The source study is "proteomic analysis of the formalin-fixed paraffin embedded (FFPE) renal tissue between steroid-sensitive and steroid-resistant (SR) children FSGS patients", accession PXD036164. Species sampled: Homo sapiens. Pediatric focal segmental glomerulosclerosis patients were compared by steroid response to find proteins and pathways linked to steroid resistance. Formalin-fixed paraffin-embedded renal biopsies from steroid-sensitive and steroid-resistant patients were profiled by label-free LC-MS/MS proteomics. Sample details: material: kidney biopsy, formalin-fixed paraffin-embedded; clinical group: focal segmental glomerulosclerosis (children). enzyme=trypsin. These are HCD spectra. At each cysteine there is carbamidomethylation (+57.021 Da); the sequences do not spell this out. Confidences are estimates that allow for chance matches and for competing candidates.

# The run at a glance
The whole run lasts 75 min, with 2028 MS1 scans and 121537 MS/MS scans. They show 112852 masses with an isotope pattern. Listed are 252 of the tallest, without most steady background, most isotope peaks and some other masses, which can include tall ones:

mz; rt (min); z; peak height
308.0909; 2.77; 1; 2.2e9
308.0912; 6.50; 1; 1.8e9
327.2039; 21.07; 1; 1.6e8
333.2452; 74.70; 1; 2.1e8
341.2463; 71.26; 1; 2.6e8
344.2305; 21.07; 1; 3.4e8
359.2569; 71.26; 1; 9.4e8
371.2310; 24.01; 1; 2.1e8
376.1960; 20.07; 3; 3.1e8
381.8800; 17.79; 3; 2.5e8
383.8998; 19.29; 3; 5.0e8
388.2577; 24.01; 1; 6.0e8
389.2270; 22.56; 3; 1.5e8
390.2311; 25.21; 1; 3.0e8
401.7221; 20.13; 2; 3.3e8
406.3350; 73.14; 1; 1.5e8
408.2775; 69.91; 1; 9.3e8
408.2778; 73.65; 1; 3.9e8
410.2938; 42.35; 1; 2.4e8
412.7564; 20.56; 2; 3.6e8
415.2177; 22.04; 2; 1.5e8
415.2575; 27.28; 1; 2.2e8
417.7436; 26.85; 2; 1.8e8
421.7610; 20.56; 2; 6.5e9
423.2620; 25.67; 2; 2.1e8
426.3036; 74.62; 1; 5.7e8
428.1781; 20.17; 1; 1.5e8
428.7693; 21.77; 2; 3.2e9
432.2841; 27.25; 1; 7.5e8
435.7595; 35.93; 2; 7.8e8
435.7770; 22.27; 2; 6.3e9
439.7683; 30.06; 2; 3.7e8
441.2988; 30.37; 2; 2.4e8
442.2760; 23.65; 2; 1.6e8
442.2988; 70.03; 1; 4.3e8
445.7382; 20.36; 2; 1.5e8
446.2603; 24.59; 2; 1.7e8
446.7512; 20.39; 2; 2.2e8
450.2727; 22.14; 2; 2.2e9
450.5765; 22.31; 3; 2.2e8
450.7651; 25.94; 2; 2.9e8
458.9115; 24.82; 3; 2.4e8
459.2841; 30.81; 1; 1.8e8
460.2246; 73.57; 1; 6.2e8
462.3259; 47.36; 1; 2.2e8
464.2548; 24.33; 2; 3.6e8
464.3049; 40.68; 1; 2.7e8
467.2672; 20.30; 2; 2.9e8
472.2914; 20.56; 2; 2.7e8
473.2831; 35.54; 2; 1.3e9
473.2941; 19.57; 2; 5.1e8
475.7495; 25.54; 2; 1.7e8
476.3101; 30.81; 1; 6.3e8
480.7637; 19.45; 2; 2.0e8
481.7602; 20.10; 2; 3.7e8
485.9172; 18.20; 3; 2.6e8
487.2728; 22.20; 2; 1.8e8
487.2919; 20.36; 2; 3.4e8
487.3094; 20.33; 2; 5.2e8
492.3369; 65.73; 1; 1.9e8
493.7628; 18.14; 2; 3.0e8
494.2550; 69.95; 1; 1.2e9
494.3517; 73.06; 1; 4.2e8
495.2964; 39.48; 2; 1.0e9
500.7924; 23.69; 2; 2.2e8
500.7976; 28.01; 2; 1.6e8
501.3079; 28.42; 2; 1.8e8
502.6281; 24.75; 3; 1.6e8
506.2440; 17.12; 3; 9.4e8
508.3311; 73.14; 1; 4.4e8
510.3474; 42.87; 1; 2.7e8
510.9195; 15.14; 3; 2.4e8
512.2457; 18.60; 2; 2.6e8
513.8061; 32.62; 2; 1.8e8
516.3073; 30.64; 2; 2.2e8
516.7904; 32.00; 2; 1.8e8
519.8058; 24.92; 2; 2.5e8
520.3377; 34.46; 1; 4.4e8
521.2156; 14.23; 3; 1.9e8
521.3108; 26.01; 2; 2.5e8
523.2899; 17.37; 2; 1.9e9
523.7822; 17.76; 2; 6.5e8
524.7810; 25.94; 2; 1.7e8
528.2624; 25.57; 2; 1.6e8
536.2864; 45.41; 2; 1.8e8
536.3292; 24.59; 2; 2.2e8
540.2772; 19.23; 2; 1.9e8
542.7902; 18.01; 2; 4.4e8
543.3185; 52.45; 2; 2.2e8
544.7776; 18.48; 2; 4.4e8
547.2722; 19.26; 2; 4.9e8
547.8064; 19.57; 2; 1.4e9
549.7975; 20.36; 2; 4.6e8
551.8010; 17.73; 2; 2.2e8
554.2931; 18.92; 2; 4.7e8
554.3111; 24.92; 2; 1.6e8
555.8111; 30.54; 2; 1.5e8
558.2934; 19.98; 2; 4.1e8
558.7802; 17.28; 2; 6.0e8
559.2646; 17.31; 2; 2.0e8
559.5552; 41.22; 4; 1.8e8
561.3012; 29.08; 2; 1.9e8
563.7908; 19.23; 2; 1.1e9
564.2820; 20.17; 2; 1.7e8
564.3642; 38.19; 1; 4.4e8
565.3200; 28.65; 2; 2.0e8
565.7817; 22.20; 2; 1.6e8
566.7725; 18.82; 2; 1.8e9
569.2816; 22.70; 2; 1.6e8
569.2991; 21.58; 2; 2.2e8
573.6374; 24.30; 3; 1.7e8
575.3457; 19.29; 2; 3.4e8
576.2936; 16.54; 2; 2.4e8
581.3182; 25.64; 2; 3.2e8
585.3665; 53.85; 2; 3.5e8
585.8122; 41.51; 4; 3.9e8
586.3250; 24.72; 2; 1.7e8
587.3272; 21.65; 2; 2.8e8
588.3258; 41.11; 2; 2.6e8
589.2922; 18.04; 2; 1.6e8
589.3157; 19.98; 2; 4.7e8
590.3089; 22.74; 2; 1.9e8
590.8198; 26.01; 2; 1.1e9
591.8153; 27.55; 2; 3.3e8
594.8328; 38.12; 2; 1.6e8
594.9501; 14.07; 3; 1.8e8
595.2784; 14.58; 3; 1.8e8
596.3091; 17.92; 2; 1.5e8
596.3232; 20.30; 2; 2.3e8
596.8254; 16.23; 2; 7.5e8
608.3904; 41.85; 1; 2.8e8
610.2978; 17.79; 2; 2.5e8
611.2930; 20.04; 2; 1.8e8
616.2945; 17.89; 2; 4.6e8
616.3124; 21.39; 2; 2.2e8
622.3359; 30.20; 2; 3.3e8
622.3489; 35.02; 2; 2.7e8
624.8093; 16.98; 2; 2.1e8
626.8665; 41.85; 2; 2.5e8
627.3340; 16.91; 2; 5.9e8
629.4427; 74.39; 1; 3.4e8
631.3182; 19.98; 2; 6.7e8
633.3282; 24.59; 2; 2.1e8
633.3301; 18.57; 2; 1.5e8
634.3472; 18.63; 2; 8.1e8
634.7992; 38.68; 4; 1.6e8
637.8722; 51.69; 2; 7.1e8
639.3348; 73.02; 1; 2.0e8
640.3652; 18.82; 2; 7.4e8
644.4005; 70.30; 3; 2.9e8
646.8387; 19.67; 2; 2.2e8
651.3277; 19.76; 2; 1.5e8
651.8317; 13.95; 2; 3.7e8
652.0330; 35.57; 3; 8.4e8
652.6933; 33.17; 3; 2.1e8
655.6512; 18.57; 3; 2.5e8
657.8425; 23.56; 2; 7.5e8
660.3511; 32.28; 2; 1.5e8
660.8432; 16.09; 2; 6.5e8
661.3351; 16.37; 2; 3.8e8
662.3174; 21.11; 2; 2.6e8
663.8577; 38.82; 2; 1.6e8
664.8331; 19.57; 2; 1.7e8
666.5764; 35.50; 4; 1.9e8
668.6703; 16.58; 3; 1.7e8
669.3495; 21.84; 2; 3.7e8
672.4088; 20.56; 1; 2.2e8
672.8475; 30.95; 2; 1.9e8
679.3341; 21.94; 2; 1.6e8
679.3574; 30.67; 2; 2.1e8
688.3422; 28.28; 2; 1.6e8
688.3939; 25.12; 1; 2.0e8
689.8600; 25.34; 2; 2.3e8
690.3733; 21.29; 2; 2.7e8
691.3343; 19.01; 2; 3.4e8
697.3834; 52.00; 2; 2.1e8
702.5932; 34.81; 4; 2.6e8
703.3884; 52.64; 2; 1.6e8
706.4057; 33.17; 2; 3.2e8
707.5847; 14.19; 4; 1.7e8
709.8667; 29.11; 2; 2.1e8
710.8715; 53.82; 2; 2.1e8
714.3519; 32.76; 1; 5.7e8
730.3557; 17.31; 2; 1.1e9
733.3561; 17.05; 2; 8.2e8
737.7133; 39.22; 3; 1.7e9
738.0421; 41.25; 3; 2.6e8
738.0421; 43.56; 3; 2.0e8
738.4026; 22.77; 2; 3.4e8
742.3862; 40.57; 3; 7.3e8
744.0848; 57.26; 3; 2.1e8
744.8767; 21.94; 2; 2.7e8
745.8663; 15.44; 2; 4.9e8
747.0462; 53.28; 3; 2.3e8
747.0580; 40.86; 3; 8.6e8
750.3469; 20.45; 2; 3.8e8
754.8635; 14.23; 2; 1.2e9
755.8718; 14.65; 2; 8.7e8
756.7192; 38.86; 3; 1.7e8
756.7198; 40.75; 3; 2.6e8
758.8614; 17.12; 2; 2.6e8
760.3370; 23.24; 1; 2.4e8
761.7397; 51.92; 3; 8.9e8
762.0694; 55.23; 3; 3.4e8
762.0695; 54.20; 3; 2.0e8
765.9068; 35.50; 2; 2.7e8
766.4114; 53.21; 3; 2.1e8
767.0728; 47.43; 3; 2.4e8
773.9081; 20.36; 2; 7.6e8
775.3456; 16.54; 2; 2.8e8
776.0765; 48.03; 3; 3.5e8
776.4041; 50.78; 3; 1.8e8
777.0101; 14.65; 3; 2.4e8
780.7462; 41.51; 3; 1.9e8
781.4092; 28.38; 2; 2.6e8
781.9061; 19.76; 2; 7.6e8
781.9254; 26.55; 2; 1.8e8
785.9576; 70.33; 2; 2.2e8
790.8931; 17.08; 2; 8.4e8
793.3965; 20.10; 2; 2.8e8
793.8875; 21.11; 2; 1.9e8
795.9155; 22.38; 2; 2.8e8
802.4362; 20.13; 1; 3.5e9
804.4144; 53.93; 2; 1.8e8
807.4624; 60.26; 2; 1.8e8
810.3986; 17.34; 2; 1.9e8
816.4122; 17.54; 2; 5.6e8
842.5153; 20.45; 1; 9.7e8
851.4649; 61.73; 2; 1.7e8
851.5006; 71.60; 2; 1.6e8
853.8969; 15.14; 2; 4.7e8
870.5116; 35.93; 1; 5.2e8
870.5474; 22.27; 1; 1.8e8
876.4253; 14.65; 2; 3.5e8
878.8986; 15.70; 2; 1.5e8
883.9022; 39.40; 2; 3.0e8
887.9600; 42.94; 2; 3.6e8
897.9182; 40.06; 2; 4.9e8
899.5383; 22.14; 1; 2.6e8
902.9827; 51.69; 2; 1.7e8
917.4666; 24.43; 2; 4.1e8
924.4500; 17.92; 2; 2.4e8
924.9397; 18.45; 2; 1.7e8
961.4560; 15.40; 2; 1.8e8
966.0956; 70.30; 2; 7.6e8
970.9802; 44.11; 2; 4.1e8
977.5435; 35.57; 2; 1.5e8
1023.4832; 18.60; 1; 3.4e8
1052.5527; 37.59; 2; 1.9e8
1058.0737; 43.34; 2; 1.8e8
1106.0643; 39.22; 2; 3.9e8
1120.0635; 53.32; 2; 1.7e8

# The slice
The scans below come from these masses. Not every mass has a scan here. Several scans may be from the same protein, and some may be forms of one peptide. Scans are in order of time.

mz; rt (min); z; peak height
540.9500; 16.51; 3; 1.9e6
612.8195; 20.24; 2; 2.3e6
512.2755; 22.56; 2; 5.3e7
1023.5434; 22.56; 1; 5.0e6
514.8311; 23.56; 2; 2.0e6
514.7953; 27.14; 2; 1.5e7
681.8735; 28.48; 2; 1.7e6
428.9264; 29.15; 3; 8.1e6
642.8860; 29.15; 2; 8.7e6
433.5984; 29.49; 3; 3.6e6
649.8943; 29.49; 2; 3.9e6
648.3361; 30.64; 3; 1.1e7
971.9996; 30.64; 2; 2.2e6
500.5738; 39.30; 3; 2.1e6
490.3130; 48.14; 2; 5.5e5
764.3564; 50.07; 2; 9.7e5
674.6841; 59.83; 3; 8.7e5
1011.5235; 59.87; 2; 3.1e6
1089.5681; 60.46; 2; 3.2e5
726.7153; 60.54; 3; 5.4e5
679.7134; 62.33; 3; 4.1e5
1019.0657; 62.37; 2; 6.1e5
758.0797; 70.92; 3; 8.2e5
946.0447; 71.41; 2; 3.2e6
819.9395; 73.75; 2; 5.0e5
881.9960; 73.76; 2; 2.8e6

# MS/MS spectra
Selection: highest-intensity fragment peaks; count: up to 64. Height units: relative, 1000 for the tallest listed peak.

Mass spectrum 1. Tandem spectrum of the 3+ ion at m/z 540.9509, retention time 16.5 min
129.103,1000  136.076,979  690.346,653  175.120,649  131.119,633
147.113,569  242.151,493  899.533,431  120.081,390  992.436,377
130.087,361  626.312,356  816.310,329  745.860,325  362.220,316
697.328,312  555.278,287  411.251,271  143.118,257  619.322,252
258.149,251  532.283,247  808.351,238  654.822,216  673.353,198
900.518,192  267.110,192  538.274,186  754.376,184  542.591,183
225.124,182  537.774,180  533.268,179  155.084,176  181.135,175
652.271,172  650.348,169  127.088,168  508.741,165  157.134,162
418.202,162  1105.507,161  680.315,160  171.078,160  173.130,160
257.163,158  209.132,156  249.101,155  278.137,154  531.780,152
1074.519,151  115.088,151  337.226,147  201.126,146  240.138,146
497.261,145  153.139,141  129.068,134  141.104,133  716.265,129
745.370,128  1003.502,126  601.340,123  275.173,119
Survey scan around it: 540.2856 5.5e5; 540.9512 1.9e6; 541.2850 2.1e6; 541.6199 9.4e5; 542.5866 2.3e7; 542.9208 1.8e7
Peptide: unknown

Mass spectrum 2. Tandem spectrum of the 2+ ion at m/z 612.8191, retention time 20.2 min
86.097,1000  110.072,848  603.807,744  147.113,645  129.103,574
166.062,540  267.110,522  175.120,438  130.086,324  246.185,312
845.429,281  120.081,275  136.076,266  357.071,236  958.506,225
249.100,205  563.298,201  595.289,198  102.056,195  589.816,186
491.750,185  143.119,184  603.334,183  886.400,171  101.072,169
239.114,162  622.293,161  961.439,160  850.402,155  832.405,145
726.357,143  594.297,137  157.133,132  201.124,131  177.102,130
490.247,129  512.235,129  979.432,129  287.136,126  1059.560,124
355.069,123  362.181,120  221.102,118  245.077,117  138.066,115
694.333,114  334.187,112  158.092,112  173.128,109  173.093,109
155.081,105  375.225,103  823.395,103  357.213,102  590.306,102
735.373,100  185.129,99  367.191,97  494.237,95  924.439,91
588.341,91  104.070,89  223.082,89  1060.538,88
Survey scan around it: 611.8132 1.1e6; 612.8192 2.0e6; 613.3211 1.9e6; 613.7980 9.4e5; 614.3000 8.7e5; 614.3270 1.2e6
Peptide: [+27.9949]-HTLNQIDEVK, probability 85%; another sequence or form, probability 15%
Protein: Alpha-2-HS-glycoprotein (AHSG, P02765)
Annotation:
147.113	y1 +K
246.185	y2 +V
375.225	y3 +E
490.247	y4 +D
603.334	y5 +I
845.429	y7 +NQ
958.506	y8 +L
1059.560	y9 +T
166.062	b1 +[+27.9949]-H
267.110	b2 +T
494.237	b4 +LN
622.293	b5 +Q
735.373	b6 +I
850.402	b7 +D
979.432	b8 +E
129.103	y1-18
130.086	y1-17
357.213	y3-18
249.100	b2-18
362.181	b3-18
832.405	b7-18
961.439	b8-18
138.066	a1
239.114	a2
594.297	a5
603.807	parent-18^2+
245.077	int DE
86.097	imm(L/I)
101.072	imm(Q)
102.056	imm(E)
110.072	imm(H)

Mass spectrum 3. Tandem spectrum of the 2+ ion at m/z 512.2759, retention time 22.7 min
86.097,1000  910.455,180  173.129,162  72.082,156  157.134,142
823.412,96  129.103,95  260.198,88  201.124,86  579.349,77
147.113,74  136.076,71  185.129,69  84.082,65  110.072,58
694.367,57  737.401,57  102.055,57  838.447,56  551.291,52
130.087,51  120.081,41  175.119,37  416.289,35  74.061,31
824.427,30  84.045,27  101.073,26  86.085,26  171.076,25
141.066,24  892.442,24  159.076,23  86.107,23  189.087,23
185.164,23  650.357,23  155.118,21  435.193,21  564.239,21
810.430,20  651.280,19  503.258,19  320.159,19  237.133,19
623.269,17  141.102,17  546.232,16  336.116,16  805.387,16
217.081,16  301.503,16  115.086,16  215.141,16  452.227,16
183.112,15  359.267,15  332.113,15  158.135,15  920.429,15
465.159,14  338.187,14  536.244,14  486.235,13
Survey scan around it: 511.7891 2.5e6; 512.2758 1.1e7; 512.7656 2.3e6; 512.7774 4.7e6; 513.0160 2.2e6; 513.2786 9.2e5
Peptide: LSEDYGVLK, probability 99%
Protein: Peroxiredoxin-2 (PRDX2, P32119)
Annotation:
147.113	y1 +K
260.198	y2 +L
359.267	y3 +V
416.289	y4 +G
579.349	y5 +Y
694.367	y6 +D
823.412	y7 +E
910.455	y8 +S
201.124	b2 +LS
129.103	y1-18
130.087	y1-17
892.442	y8-18
183.112	b2-18
173.129	a2
503.258	parent-18^2+
189.087	int SE-28
217.081	int SE
320.159	int YGV
332.113	int SED
465.159	int EDYG
72.082	imm(V)
84.045	imm(E-18)
84.082	imm(K-17)
86.097	imm(L/I)
102.055	imm(E)
136.076	imm(Y)

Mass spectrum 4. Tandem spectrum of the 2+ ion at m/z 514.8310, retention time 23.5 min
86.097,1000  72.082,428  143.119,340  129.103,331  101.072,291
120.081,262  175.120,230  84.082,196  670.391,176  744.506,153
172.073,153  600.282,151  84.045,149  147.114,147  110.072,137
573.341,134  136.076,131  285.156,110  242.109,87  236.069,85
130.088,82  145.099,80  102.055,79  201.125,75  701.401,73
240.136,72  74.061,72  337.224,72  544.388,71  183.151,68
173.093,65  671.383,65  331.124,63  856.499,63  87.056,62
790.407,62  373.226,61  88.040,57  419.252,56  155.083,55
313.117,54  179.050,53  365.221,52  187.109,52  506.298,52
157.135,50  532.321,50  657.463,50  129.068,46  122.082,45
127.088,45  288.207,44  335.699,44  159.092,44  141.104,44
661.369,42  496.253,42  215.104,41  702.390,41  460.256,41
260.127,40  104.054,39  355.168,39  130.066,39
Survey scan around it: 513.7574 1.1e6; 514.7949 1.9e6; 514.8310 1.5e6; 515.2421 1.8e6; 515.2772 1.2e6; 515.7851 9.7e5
Peptide: NGLSLAALK[+14.0157]K, probability 70%; another sequence or form, probability 30%
Protein: Histone H1.5 (H1-5, P16401), if the peptide is right
Annotation:
147.114	y1 +K
544.388	y5
657.463	y6 +L
744.506	y7 +S
172.073	b2 +NG
285.156	b3 +L
129.103	y1-18
130.088	y1-17
355.168	b4-17
87.056	a1
84.082	imm(K-17)
86.097	imm(L/I)

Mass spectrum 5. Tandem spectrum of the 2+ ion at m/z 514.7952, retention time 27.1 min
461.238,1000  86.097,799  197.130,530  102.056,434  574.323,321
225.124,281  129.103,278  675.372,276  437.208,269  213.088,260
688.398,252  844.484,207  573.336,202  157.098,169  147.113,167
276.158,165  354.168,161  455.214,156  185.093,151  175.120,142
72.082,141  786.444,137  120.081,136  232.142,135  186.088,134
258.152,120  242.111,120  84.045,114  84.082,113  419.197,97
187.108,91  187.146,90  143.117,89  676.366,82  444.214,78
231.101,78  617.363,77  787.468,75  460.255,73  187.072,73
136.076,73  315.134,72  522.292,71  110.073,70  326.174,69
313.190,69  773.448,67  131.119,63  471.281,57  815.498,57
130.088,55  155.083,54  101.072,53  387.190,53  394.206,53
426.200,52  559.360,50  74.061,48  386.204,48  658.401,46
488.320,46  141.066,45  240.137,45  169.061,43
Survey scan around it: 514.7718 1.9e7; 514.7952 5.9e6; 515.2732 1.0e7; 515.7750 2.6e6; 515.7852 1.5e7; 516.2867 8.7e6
Peptide: SPGVAELSLR, probability 99%
Protein: Solute carrier family 22 member 2 (SLC22A2, O15244)
Annotation:
175.120	y1 +R
488.320	y4 +LSL
617.363	y5 +E
688.398	y6 +A
787.468	y7 +V
844.484	y8 +G
471.281	y9^2+ +P
185.093	b2 +SP
242.111	b3 +G
394.206	b5-18
157.098	a2
72.082	imm(V)
84.045	imm(E-18)
86.097	imm(L/I)
102.056	imm(E)

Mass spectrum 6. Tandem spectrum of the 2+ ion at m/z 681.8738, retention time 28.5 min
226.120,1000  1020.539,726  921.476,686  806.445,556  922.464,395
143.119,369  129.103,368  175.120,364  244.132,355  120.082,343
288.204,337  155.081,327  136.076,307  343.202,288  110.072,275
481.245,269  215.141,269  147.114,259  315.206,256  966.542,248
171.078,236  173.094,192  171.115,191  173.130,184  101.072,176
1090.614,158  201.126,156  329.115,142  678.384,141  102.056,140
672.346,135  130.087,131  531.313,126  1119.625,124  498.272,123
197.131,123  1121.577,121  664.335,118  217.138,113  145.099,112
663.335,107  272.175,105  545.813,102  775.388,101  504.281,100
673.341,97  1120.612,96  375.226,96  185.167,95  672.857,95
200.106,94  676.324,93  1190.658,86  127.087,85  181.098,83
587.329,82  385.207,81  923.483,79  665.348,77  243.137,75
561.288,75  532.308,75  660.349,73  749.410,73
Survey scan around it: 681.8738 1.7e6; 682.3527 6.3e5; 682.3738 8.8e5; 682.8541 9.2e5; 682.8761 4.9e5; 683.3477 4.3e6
Peptide: ATAVVDGAFK[+27.9949]EVK, probability 90%
Protein: Peroxiredoxin-2 (PRDX2, P32119)
Annotation:
147.114	y1 +K
375.226	y3 +EV
531.313	y4 +K[+27.9949]
678.384	y5 +F
749.410	y6 +A
806.445	y7 +G
921.476	y8 +D
1020.539	y9 +V
1119.625	y10 +V
1190.658	y11 +A
173.094	b2 +AT
244.132	b3 +A
343.202	b4 +V
129.103	y1-18
130.087	y1-17
155.081	b2-18
226.120	b3-18
145.099	a2
315.206	a4
672.857	parent-18^2+
673.341	parent-17^2+
143.119	int AV-28
171.115	int AV
102.056	imm(E)
120.082	imm(F)

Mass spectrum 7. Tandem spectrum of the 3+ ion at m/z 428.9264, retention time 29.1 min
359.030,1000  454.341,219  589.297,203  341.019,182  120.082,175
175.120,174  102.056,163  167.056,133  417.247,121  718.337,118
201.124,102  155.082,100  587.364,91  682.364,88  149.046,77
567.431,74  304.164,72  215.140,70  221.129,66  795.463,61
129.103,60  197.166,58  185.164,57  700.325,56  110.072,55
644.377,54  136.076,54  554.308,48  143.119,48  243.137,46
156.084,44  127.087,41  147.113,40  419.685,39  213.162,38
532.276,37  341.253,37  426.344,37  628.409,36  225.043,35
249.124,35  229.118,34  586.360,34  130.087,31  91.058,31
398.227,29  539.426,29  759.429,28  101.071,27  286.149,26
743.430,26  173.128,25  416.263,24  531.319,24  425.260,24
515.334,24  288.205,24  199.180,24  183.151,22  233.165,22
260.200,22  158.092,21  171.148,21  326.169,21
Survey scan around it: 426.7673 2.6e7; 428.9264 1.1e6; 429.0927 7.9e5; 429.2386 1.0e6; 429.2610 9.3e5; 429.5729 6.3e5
Peptide: KLVIIEGDLER, probability 99%
Protein: Isoform 2 of Tropomyosin alpha-3 chain (TPM3, P06753-2) (or a close relative)
Annotation:
175.120	y1 +R
304.164	y2 +E
417.247	y3 +L
532.276	y4 +D
589.297	y5 +G
718.337	y6 +E
341.253	b3 +KLV
454.341	b4 +I
567.431	b5 +I
158.092	y1-17
286.149	y2-18
700.325	y6-18
426.344	a4
102.056	imm(E)

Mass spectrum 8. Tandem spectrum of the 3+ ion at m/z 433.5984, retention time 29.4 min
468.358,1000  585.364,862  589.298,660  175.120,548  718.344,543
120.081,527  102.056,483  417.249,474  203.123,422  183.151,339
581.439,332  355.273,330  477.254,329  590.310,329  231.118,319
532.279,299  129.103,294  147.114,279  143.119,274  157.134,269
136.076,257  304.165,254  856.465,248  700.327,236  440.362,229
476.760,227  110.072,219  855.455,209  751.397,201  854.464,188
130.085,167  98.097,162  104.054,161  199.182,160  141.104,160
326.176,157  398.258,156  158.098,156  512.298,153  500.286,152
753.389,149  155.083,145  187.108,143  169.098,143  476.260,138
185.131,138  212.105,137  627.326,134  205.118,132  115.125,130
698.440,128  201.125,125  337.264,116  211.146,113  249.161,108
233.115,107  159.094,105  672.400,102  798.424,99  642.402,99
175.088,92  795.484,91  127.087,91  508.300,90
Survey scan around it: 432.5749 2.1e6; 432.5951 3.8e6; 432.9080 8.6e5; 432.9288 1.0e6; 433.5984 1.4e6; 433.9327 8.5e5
Against scan 7, this peptide measures about 14.02 Da heavier. Recurring here: that scan's y1, y2, y3, y4, y5 and y6. Moved by the same mass: scan 7's b3 to 355.273, b4 to 468.358, b5 to 581.439.
Peptide: K[+14.0157]LVIIEGDLER, probability 85%; another sequence or form, probability 15%
Protein: Isoform 2 of Tropomyosin alpha-3 chain (TPM3, P06753-2) (or a close relative)
Annotation:
175.120	y1 +R
304.165	y2 +E
417.249	y3 +L
532.279	y4 +D
589.298	y5 +G
718.344	y6 +E
355.273	b3 +K[+14.0157]LV
468.358	b4 +I
581.439	b5 +I
700.327	y6-18
337.264	b3-18
115.125	a1
440.362	a4
102.056	imm(E)

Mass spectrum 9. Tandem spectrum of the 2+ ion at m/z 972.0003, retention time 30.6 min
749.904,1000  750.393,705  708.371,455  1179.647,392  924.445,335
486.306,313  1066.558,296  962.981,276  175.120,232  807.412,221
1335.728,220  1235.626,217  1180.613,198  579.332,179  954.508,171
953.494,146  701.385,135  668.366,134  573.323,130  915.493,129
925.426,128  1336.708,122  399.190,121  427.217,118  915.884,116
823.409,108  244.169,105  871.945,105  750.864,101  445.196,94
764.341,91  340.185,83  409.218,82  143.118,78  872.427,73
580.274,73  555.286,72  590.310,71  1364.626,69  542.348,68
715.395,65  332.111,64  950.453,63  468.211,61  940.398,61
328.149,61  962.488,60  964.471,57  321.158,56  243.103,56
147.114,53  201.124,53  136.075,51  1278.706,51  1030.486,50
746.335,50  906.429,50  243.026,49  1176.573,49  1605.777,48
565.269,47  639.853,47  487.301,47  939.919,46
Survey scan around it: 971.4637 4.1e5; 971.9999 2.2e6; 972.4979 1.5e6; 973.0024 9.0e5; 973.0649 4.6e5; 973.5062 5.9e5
Against scan 3, this peptide measures about 919.45 Da heavier. Shared peaks include that scan's b2. Moved by the same mass: that scan's y1 to 1066.558 (y9 here), y2 to 1179.647 (y10 here), y3 to 1278.706 (y11 here), y4 to 1335.728 (y12 here).
Peptide: LSEDYGVLK[+14.0157]TDEGIAYR, probability 90%
Protein: Peroxiredoxin-2 (PRDX2, P32119)
Annotation:
175.120	y1 +R
409.218	y3 +AY
579.332	y5 +GI
708.371	y6 +E
823.409	y7 +D
924.445	y8 +T
1066.558	y9 +K[+14.0157]
1179.647	y10 +L
1278.706	y11 +V
639.853	y11^2+
1335.728	y12 +G
668.366	y12^2+
749.904	y13^2+ +Y
807.412	y14^2+ +D
871.945	y15^2+ +E
201.124	b2 +LS
445.196	b4 +ED
764.341	b7 +YGV
1235.626	b11
1605.777	b15
321.158	y2-17
906.429	y8-18
746.335	b7-18
962.981	parent-18^2+
244.169	int K[+14.0157]T
332.111	int SED
136.075	imm(Y)

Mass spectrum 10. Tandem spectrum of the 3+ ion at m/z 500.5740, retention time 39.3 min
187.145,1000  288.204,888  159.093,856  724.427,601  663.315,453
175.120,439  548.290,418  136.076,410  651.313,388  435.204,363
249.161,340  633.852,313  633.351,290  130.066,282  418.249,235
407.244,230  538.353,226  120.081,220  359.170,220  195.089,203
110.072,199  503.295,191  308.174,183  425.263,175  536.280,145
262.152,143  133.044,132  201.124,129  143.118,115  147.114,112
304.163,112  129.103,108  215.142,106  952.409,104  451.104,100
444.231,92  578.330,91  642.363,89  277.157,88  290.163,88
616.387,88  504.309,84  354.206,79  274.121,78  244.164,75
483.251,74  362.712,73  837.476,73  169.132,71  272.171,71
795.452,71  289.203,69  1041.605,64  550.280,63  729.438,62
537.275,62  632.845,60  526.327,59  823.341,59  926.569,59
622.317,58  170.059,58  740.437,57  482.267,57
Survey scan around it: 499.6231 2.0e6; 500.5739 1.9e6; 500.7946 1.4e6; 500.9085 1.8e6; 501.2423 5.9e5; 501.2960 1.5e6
Peptide: HGIVEDWDLMER, probability 99%
Protein: Actin-related protein 3 (ACTR3, P61158)
Annotation:
175.120	y1 +R
304.163	y2 +E
435.204	y3 +M
548.290	y4 +L
663.315	y5 +D
195.089	b2 +HG
308.174	b3 +I
407.244	b4 +V
536.280	b5 +E
651.313	b6 +D
290.163	b3-18
110.072	imm(H)
159.093	imm(W)

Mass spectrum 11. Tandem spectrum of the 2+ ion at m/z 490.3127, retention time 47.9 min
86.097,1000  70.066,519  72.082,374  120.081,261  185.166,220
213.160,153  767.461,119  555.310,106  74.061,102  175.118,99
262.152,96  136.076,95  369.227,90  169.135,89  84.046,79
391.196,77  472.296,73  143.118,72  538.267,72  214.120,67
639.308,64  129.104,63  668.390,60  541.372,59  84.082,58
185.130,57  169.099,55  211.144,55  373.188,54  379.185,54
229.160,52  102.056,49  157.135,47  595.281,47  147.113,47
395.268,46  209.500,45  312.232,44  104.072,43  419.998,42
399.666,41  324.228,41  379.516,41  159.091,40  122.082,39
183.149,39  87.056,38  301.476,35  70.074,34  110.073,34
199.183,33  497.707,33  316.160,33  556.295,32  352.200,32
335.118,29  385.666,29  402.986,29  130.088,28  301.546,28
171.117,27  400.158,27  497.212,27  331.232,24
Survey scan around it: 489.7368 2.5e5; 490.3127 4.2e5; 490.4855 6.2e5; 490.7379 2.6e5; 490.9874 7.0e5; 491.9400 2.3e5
Peptide: LVVIWPPR, probability 98%
Protein: Uncharacterized protein MISP3 (MISP3, Q96FF7)
Annotation:
175.118	y1 +R
369.227	y3 +PP
555.310	y4 +W
668.390	y5 +I
767.461	y6 +V
213.160	b2 +LV
312.232	b3 +V
352.200	y3-17
538.267	y4-17
185.166	a2
70.066	imm(P)
72.082	imm(V)
86.097	imm(L/I)
159.091	imm(W)

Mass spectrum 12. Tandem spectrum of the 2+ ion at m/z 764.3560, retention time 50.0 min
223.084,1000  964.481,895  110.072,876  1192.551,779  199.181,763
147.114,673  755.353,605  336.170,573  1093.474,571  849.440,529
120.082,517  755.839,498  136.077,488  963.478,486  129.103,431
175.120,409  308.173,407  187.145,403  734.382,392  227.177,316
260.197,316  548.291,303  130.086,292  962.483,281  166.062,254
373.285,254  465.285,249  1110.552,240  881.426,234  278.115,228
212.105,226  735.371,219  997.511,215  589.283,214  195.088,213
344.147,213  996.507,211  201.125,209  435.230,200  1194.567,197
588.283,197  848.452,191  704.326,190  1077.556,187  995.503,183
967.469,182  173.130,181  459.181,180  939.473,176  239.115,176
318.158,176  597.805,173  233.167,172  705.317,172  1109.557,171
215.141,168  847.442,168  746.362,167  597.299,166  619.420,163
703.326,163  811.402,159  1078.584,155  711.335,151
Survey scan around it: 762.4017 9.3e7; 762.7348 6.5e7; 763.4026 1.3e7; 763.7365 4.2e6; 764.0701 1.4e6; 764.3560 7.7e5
Against scan 10, the neutral mass is about 28.00 Da heavier. Recurring here: that scan's y1 and y4. Shifted by that mass: that scan's b2 to 223.084, b3 to 336.170, b4 to 435.230.
Peptide: [+27.9949]-HGIVEDWDLMER, probability 75%; another sequence or form, probability 25%
Protein: Actin-related protein 3 (ACTR3, P61158), if the peptide is right
Annotation:
175.120	y1 +R
548.291	y4 +LME
1093.474	y8
1192.551	y9 +V
166.062	b1 +[+27.9949]-H
223.084	b2 +G
336.170	b3 +I
435.230	b4 +V
318.158	b3-18
195.088	a2
308.173	a3
755.353	parent-18^2+
755.839	parent-17^2+
344.147	int VED
110.072	imm(H)

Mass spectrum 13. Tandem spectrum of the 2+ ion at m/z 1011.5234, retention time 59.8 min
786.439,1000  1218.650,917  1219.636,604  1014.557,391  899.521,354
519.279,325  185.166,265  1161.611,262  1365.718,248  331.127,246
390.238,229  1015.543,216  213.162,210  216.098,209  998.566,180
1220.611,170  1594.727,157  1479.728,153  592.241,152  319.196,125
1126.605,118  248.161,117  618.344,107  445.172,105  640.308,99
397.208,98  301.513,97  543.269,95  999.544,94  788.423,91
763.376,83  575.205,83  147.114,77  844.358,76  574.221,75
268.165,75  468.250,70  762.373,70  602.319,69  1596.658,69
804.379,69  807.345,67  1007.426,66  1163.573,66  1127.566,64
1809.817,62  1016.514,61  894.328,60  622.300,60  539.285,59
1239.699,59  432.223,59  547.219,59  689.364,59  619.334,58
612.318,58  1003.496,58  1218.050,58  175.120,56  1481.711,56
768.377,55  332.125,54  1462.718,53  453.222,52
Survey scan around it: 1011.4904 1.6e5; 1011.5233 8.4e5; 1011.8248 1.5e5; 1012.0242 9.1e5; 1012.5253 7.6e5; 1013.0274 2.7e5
Peptide: LVSQDNFGFDLPAVEAATK, probability 99%
Protein: Spectrin beta chain, non-erythrocytic 1 (SPTBN1, Q01082)
Annotation:
147.114	y1 +K
248.161	y2 +T
319.196	y3 +A
390.238	y4 +A
519.279	y5 +E
618.344	y6 +V
786.439	y8 +PA
899.521	y9 +L
1014.557	y10 +D
1161.611	y11 +F
1218.650	y12 +G
1365.718	y13 +F
1479.728	y14 +N
213.162	b2 +LV
543.269	b5 +SQD
804.379	b7 +NF
1462.718	y14-17
185.166	a2
216.098	int SQ
268.165	int PAV
331.127	int SQD
397.208	int DLPA
445.172	int SQDN
468.250	int PAVEA
539.285	int PAVEAA

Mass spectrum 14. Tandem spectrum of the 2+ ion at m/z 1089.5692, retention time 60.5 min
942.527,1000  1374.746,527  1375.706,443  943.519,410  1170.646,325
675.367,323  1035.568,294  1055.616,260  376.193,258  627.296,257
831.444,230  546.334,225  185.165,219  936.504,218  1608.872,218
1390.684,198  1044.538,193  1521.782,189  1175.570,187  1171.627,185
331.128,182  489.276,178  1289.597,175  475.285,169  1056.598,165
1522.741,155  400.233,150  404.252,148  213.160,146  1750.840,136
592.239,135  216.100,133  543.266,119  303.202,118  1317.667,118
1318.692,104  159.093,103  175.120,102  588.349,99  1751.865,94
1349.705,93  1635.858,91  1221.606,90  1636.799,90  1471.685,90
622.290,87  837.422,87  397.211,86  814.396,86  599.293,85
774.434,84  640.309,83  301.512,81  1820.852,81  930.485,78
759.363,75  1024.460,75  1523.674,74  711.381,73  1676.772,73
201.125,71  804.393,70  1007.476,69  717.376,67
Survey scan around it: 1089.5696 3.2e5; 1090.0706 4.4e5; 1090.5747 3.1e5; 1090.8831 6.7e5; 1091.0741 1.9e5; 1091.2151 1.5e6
Against scan 13, the neutral mass is about 156.09 Da heavier. Shared peaks include that scan's b2 and b7. Moved by the same mass: that scan's y1 to 303.202 (y2 here), y2 to 404.252 (y3 here), y3 to 475.285 (y4 here), y4 to 546.334 (y5 here), y5 to 675.367 (y6 here).
Peptide: LVSQDNFGFDLPAVEAATK[+27.9949]K, probability 85%; another sequence or form, probability 15%
Protein: Spectrin beta chain, non-erythrocytic 1 (SPTBN1, Q01082)
Annotation:
303.202	y2 +K[+27.9949]K
404.252	y3 +T
475.285	y4 +A
546.334	y5 +A
675.367	y6 +E
774.434	y7 +V
942.527	y9 +PA
1055.616	y10 +L
1170.646	y11 +D
1374.746	y13 +GF
1521.782	y14 +F
1635.858	y15 +N
1750.840	y16 +D
213.160	b2 +LV
804.393	b7
185.165	a2
331.128	int SQD
397.211	int DLPA

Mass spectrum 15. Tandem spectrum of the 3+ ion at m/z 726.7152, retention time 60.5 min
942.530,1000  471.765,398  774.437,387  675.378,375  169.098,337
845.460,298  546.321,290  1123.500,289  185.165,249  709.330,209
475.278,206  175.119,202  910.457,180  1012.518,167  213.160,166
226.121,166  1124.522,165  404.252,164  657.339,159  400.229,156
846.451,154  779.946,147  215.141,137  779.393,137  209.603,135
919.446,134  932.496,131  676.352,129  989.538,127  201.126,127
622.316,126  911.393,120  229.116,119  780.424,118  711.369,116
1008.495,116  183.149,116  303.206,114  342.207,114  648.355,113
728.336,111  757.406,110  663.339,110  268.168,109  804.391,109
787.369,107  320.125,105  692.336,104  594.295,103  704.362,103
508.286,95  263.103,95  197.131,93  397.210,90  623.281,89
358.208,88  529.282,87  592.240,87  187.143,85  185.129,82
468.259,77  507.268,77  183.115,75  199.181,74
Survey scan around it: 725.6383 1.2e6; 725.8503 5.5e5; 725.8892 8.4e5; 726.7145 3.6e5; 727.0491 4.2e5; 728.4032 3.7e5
The same neutral mass as scan 14, at another charge and at about the same time. Recurring here: that scan's b7, y2, y3, y4, y5, y6, y7 and y9.
Peptide: LVSQDNFGFDLPAVEAATK[+27.9949]K, probability 65%; LVSQDNFGFDLPAVEAATKK[+27.9949], probability 25%
The fragments leave the site open.
Protein: Spectrin beta chain, non-erythrocytic 1 (SPTBN1, Q01082)
Annotation for the leading candidate:
303.206	y2 +K[+27.9949]K
404.252	y3 +T
475.278	y4 +A
546.321	y5 +A
675.378	y6 +E
774.437	y7 +V
845.460	y8 +A
942.530	y9 +P
471.765	y9^2+
213.160	b2 +LV
804.391	b7
1008.495	b9 +GF
1123.500	b10 +D
757.406	y7-17
787.369	b7-17
185.165	a2
169.098	int PA
263.103	int FD
268.168	int PAV
320.125	int GFD
397.210	int DLPA

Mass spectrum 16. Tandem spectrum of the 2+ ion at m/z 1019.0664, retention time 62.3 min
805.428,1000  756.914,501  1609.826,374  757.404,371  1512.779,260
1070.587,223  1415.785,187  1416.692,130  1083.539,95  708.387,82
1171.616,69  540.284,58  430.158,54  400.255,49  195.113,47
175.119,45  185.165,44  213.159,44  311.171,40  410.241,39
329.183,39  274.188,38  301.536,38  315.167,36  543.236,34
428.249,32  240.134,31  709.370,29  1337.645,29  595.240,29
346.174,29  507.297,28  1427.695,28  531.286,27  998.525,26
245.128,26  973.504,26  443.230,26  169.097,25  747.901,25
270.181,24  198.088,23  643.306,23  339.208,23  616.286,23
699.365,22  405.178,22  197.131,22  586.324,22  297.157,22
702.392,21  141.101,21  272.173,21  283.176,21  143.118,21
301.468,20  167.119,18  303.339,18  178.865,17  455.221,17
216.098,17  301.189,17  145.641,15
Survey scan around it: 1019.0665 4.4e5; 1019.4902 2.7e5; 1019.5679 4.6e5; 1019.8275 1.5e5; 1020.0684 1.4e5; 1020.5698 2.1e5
Peptide: VLGSAPPPFTPSLLEQEVR, probability 99%
Protein: Uncharacterized protein MISP3 (MISP3, Q96FF7)
Annotation:
175.119	y1 +R
274.188	y2 +V
531.286	y4 +QE
1070.587	y9
1171.616	y10 +T
586.324	y10^2+
708.387	y12^2+ +PF
1512.779	y13 +P
756.914	y13^2+
805.428	y14^2+ +P
213.159	b2 +VL
270.181	b3 +G
428.249	b5 +SA
643.306	y5-17
699.365	y12-18^2+
747.901	y13-18^2+
339.208	b4-18
410.241	b5-18
507.297	b6-18
185.165	a2
400.255	a5
141.101	int AP-28
167.119	int PP-28
169.097	int AP
195.113	int PP
198.088	int GSA-18
216.098	int GSA
245.128	int PF
329.183	int LGSA
346.174	int PFT
443.230	int PPFT
540.284	int PPPFT

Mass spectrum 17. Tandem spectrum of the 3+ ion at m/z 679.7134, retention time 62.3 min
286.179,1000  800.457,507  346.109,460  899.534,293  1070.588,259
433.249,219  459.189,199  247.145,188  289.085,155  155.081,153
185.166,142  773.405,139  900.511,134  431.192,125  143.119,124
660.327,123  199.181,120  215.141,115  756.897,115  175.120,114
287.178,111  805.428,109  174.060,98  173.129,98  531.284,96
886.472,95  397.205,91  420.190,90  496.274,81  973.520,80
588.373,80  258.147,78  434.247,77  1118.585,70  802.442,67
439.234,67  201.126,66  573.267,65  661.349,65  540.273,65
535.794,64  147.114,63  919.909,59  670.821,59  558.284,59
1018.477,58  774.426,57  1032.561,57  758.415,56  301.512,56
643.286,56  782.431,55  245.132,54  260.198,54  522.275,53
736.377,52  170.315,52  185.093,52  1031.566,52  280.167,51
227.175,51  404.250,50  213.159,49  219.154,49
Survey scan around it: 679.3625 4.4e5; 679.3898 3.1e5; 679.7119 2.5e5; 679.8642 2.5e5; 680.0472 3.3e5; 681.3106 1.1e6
Same neutral mass as scan 16, at another charge and at about the same time. The peaks in common include scan 16's b2, y1, y4, y9, y13^2+ and y14^2+.
Peptide: VLGSAPPPFTPSLLEQEVR, probability 99%
Protein: Uncharacterized protein MISP3 (MISP3, Q96FF7)
Annotation:
175.120	y1 +R
531.284	y4 +QEV
660.327	y5 +E
773.405	y6 +L
973.520	y8 +SL
1070.588	y9 +P
535.794	y9^2+
756.897	y13^2+
805.428	y14^2+ +P
213.159	b2 +VL
185.166	a2

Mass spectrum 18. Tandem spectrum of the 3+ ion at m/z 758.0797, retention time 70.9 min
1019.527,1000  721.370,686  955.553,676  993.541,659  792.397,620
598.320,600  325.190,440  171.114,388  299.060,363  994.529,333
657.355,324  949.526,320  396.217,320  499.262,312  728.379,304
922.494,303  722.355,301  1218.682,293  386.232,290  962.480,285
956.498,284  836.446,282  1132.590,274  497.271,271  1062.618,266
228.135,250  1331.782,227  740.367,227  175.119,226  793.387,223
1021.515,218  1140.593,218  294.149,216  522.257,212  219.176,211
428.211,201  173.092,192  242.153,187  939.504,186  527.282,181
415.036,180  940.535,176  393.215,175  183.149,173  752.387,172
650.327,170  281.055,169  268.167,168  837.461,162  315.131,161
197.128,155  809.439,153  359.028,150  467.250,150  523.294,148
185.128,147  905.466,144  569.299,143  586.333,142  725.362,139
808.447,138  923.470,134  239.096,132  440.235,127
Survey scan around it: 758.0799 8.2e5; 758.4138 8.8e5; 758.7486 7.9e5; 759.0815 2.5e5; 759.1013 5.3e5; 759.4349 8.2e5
Peptide: VAAGDLAPINAFIGGLAAQEVM[+15.9949]K, probability 99%
Protein: Ubiquitin-like modifier-activating enzyme 1 (UBA1, P22314)
Annotation:
294.149	y2 +M[+15.9949]K
393.215	y3 +V
522.257	y4 +E
650.327	y5 +Q
792.397	y7 +AA
905.466	y8 +L
962.480	y9 +G
1019.527	y10 +G
1132.590	y11 +I
171.114	b2 +VA
242.153	b3 +A
527.282	b6 +GDL
598.320	b7 +A
808.447	b9 +PI
922.494	b10 +N
993.541	b11 +A
1140.593	b12 +F
657.355	y6-64
752.387	parent-17^3+
228.135	int IGG
315.131	int AAGD
325.190	int PIN
428.211	int AQEV

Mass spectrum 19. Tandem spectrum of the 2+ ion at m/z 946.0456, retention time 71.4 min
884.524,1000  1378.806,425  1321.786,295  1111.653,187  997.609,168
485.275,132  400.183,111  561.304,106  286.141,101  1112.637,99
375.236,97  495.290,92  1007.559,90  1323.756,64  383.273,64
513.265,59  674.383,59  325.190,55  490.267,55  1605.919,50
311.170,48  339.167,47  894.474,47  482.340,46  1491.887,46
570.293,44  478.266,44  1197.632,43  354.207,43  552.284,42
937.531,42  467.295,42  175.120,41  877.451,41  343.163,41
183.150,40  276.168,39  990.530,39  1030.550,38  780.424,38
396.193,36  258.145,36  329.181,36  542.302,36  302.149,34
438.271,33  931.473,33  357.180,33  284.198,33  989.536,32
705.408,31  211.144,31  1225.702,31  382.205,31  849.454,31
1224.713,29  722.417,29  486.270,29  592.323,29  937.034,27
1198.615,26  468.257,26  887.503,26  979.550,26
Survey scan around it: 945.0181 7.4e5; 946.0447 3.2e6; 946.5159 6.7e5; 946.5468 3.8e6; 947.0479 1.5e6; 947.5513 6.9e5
Peptide: K[+27.9949]EGGLGPLNIPLLADVTR, probability 80%; [+27.9949]-KEGGLGPLNIPLLADVTR, probability 10%
The fragments leave the site open.
Protein: Peroxiredoxin-2 (PRDX2, P32119)
Annotation for the leading candidate:
175.120	y1 +R
276.168	y2 +T
375.236	y3 +V
490.267	y4 +D
561.304	y5 +A
674.383	y6 +L
884.524	y8 +PL
997.609	y9 +I
1111.653	y10 +N
1224.713	y11 +L
1321.786	y12 +P
1378.806	y13 +G
1491.887	y14 +L
1605.919	y16 +GG
286.141	b2 +K[+27.9949]E
343.163	b3 +G
400.183	b4 +G
513.265	b5 +L
570.293	b6 +G
780.424	b8 +PL
894.474	b9 +N
1007.559	b10 +I
552.284	b6-18
877.451	b9-17
989.536	b10-18
990.530	b10-17
258.145	a2
485.275	a5
937.034	parent-18^2+
937.531	parent-17^2+
183.150	int PL-28
211.144	int PL
325.190	int PLN
357.180	int EGGL
438.271	int PLNI

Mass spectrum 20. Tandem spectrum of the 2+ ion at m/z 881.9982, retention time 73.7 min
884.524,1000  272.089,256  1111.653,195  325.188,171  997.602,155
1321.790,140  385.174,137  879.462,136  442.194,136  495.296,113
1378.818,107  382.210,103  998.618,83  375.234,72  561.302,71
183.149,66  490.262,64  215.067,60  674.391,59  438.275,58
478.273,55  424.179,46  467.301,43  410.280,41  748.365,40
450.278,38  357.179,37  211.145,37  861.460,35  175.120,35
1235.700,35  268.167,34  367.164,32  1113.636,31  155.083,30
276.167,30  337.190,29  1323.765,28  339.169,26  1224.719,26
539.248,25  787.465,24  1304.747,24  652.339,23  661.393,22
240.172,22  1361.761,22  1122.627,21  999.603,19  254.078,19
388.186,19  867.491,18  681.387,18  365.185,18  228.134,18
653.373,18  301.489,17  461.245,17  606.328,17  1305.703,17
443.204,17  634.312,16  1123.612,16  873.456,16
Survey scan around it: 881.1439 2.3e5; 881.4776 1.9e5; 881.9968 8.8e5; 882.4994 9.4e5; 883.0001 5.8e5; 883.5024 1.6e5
Peptide: [+27.9949]-EGGLGPLNIPLLADVTR, probability 85%; another sequence or form, probability 15%
Protein: Peroxiredoxin-2 (PRDX2, P32119)
Annotation:
175.120	y1 +R
276.167	y2 +T
375.234	y3 +V
490.262	y4 +D
561.302	y5 +A
674.391	y6 +L
787.465	y7 +L
884.524	y8 +P
997.602	y9 +I
1111.653	y10 +N
1224.719	y11 +L
1321.790	y12 +P
661.393	y12^2+
1378.818	y13 +G
215.067	b2 +[+27.9949]-EG
272.089	b3 +G
385.174	b4 +L
442.194	b5 +G
539.248	b6 +P
652.339	b7 +L
879.462	b9 +NI
867.491	y8-17
1304.747	y12-17
1361.761	y13-17
681.387	y13-17^2+
254.078	b3-18
367.164	b4-18
424.179	b5-18
634.312	b7-18
748.365	b8-18
861.460	b9-18
357.179	a4
155.083	int GP
183.149	int PL-28
211.145	int PL
228.134	int LN
268.167	int LGP
325.188	int PLN
382.210	int GPLN
438.275	int PLNI

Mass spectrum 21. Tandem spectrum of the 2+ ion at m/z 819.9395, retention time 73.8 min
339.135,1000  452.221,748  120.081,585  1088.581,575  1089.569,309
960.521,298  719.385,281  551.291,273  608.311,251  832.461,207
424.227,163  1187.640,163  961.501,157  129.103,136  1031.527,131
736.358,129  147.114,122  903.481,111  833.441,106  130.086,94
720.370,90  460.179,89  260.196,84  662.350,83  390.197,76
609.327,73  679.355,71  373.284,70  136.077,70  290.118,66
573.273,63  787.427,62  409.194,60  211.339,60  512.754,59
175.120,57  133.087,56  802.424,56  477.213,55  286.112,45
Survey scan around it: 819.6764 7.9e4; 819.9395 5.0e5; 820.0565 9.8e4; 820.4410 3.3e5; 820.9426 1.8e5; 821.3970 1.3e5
Peptide: [+27.9949]-YFLVGAGAIGCELLK, probability 90%
Protein: Ubiquitin-like modifier-activating enzyme 1 (UBA1, P22314)
Annotation:
147.114	y1 +K
260.196	y2 +L
373.284	y3 +L
662.350	y5 +CE
719.385	y6 +G
832.461	y7 +I
903.481	y8 +A
960.521	y9 +G
1088.581	y11 +GA
1187.640	y12 +V
339.135	b2 +[+27.9949]-YF
452.221	b3 +L
551.291	b4 +V
608.311	b5 +G
679.355	b6 +A
736.358	b7 +G
129.103	y1-18
130.086	y1-17
424.227	a3
120.081	imm(F)
136.077	imm(Y)

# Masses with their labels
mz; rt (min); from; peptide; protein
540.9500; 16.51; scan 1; no label; -
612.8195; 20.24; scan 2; [+27.9949]-HTLNQIDEVK; AHSG
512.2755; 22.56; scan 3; LSEDYGVLK; PRDX2
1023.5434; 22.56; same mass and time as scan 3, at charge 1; LSEDYGVLK; PRDX2
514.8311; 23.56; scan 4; NGLSLAALK[+14.0157]K (uncertain); H1-5, if the peptide is right
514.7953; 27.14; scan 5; SPGVAELSLR; SLC22A2
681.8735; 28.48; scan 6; ATAVVDGAFK[+27.9949]EVK; PRDX2
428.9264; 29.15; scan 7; KLVIIEGDLER; TPM3 (or a close relative)
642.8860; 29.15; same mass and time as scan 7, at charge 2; KLVIIEGDLER; TPM3 (or a close relative)
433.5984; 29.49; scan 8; K[+14.0157]LVIIEGDLER; TPM3 (or a close relative)
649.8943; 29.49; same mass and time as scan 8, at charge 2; K[+14.0157]LVIIEGDLER; TPM3 (or a close relative)
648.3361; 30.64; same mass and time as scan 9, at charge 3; LSEDYGVLK[+14.0157]TDEGIAYR; PRDX2
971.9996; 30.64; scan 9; LSEDYGVLK[+14.0157]TDEGIAYR; PRDX2
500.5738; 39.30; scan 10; HGIVEDWDLMER; ACTR3
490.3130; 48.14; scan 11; LVVIWPPR; MISP3
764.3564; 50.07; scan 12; [+27.9949]-HGIVEDWDLMER (uncertain); ACTR3, if the peptide is right
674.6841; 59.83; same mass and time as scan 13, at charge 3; LVSQDNFGFDLPAVEAATK; SPTBN1
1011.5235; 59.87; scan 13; LVSQDNFGFDLPAVEAATK; SPTBN1
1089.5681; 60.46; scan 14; LVSQDNFGFDLPAVEAATK[+27.9949]K; SPTBN1
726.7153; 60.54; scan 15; LVSQDNFGFDLPAVEAATK[+27.9949]K (site uncertain); SPTBN1
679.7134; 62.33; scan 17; VLGSAPPPFTPSLLEQEVR; MISP3
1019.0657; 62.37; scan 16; VLGSAPPPFTPSLLEQEVR; MISP3
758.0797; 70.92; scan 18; VAAGDLAPINAFIGGLAAQEVM[+15.9949]K; UBA1
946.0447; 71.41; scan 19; K[+27.9949]EGGLGPLNIPLLADVTR (site uncertain); PRDX2
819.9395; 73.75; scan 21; [+27.9949]-YFLVGAGAIGCELLK; UBA1
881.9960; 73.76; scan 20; [+27.9949]-EGGLGPLNIPLLADVTR; PRDX2

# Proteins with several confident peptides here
- Scans 3, 6, 9, 19 and 20: 5 peptides of Peroxiredoxin-2 (PRDX2, P32119). These scans cover residues 17-29, 92-109 and 111-127 of its 198 residues.
- Scans 11, 16 and 17: 2 peptides of Uncharacterized protein MISP3 (MISP3, Q96FF7). These scans cover residues 141-159 and 197-204 of its 219 residues.
- Scans 13, 14 and 15: 2 peptides of Spectrin beta chain, non-erythrocytic 1 (SPTBN1, Q01082). These scans cover residues 444-463 of its 2364 residues.
- Scans 18 and 21: 2 peptides of Ubiquitin-like modifier-activating enzyme 1 (UBA1, P22314). These scans cover residues 389-411 and 471-485 of its 1058 residues.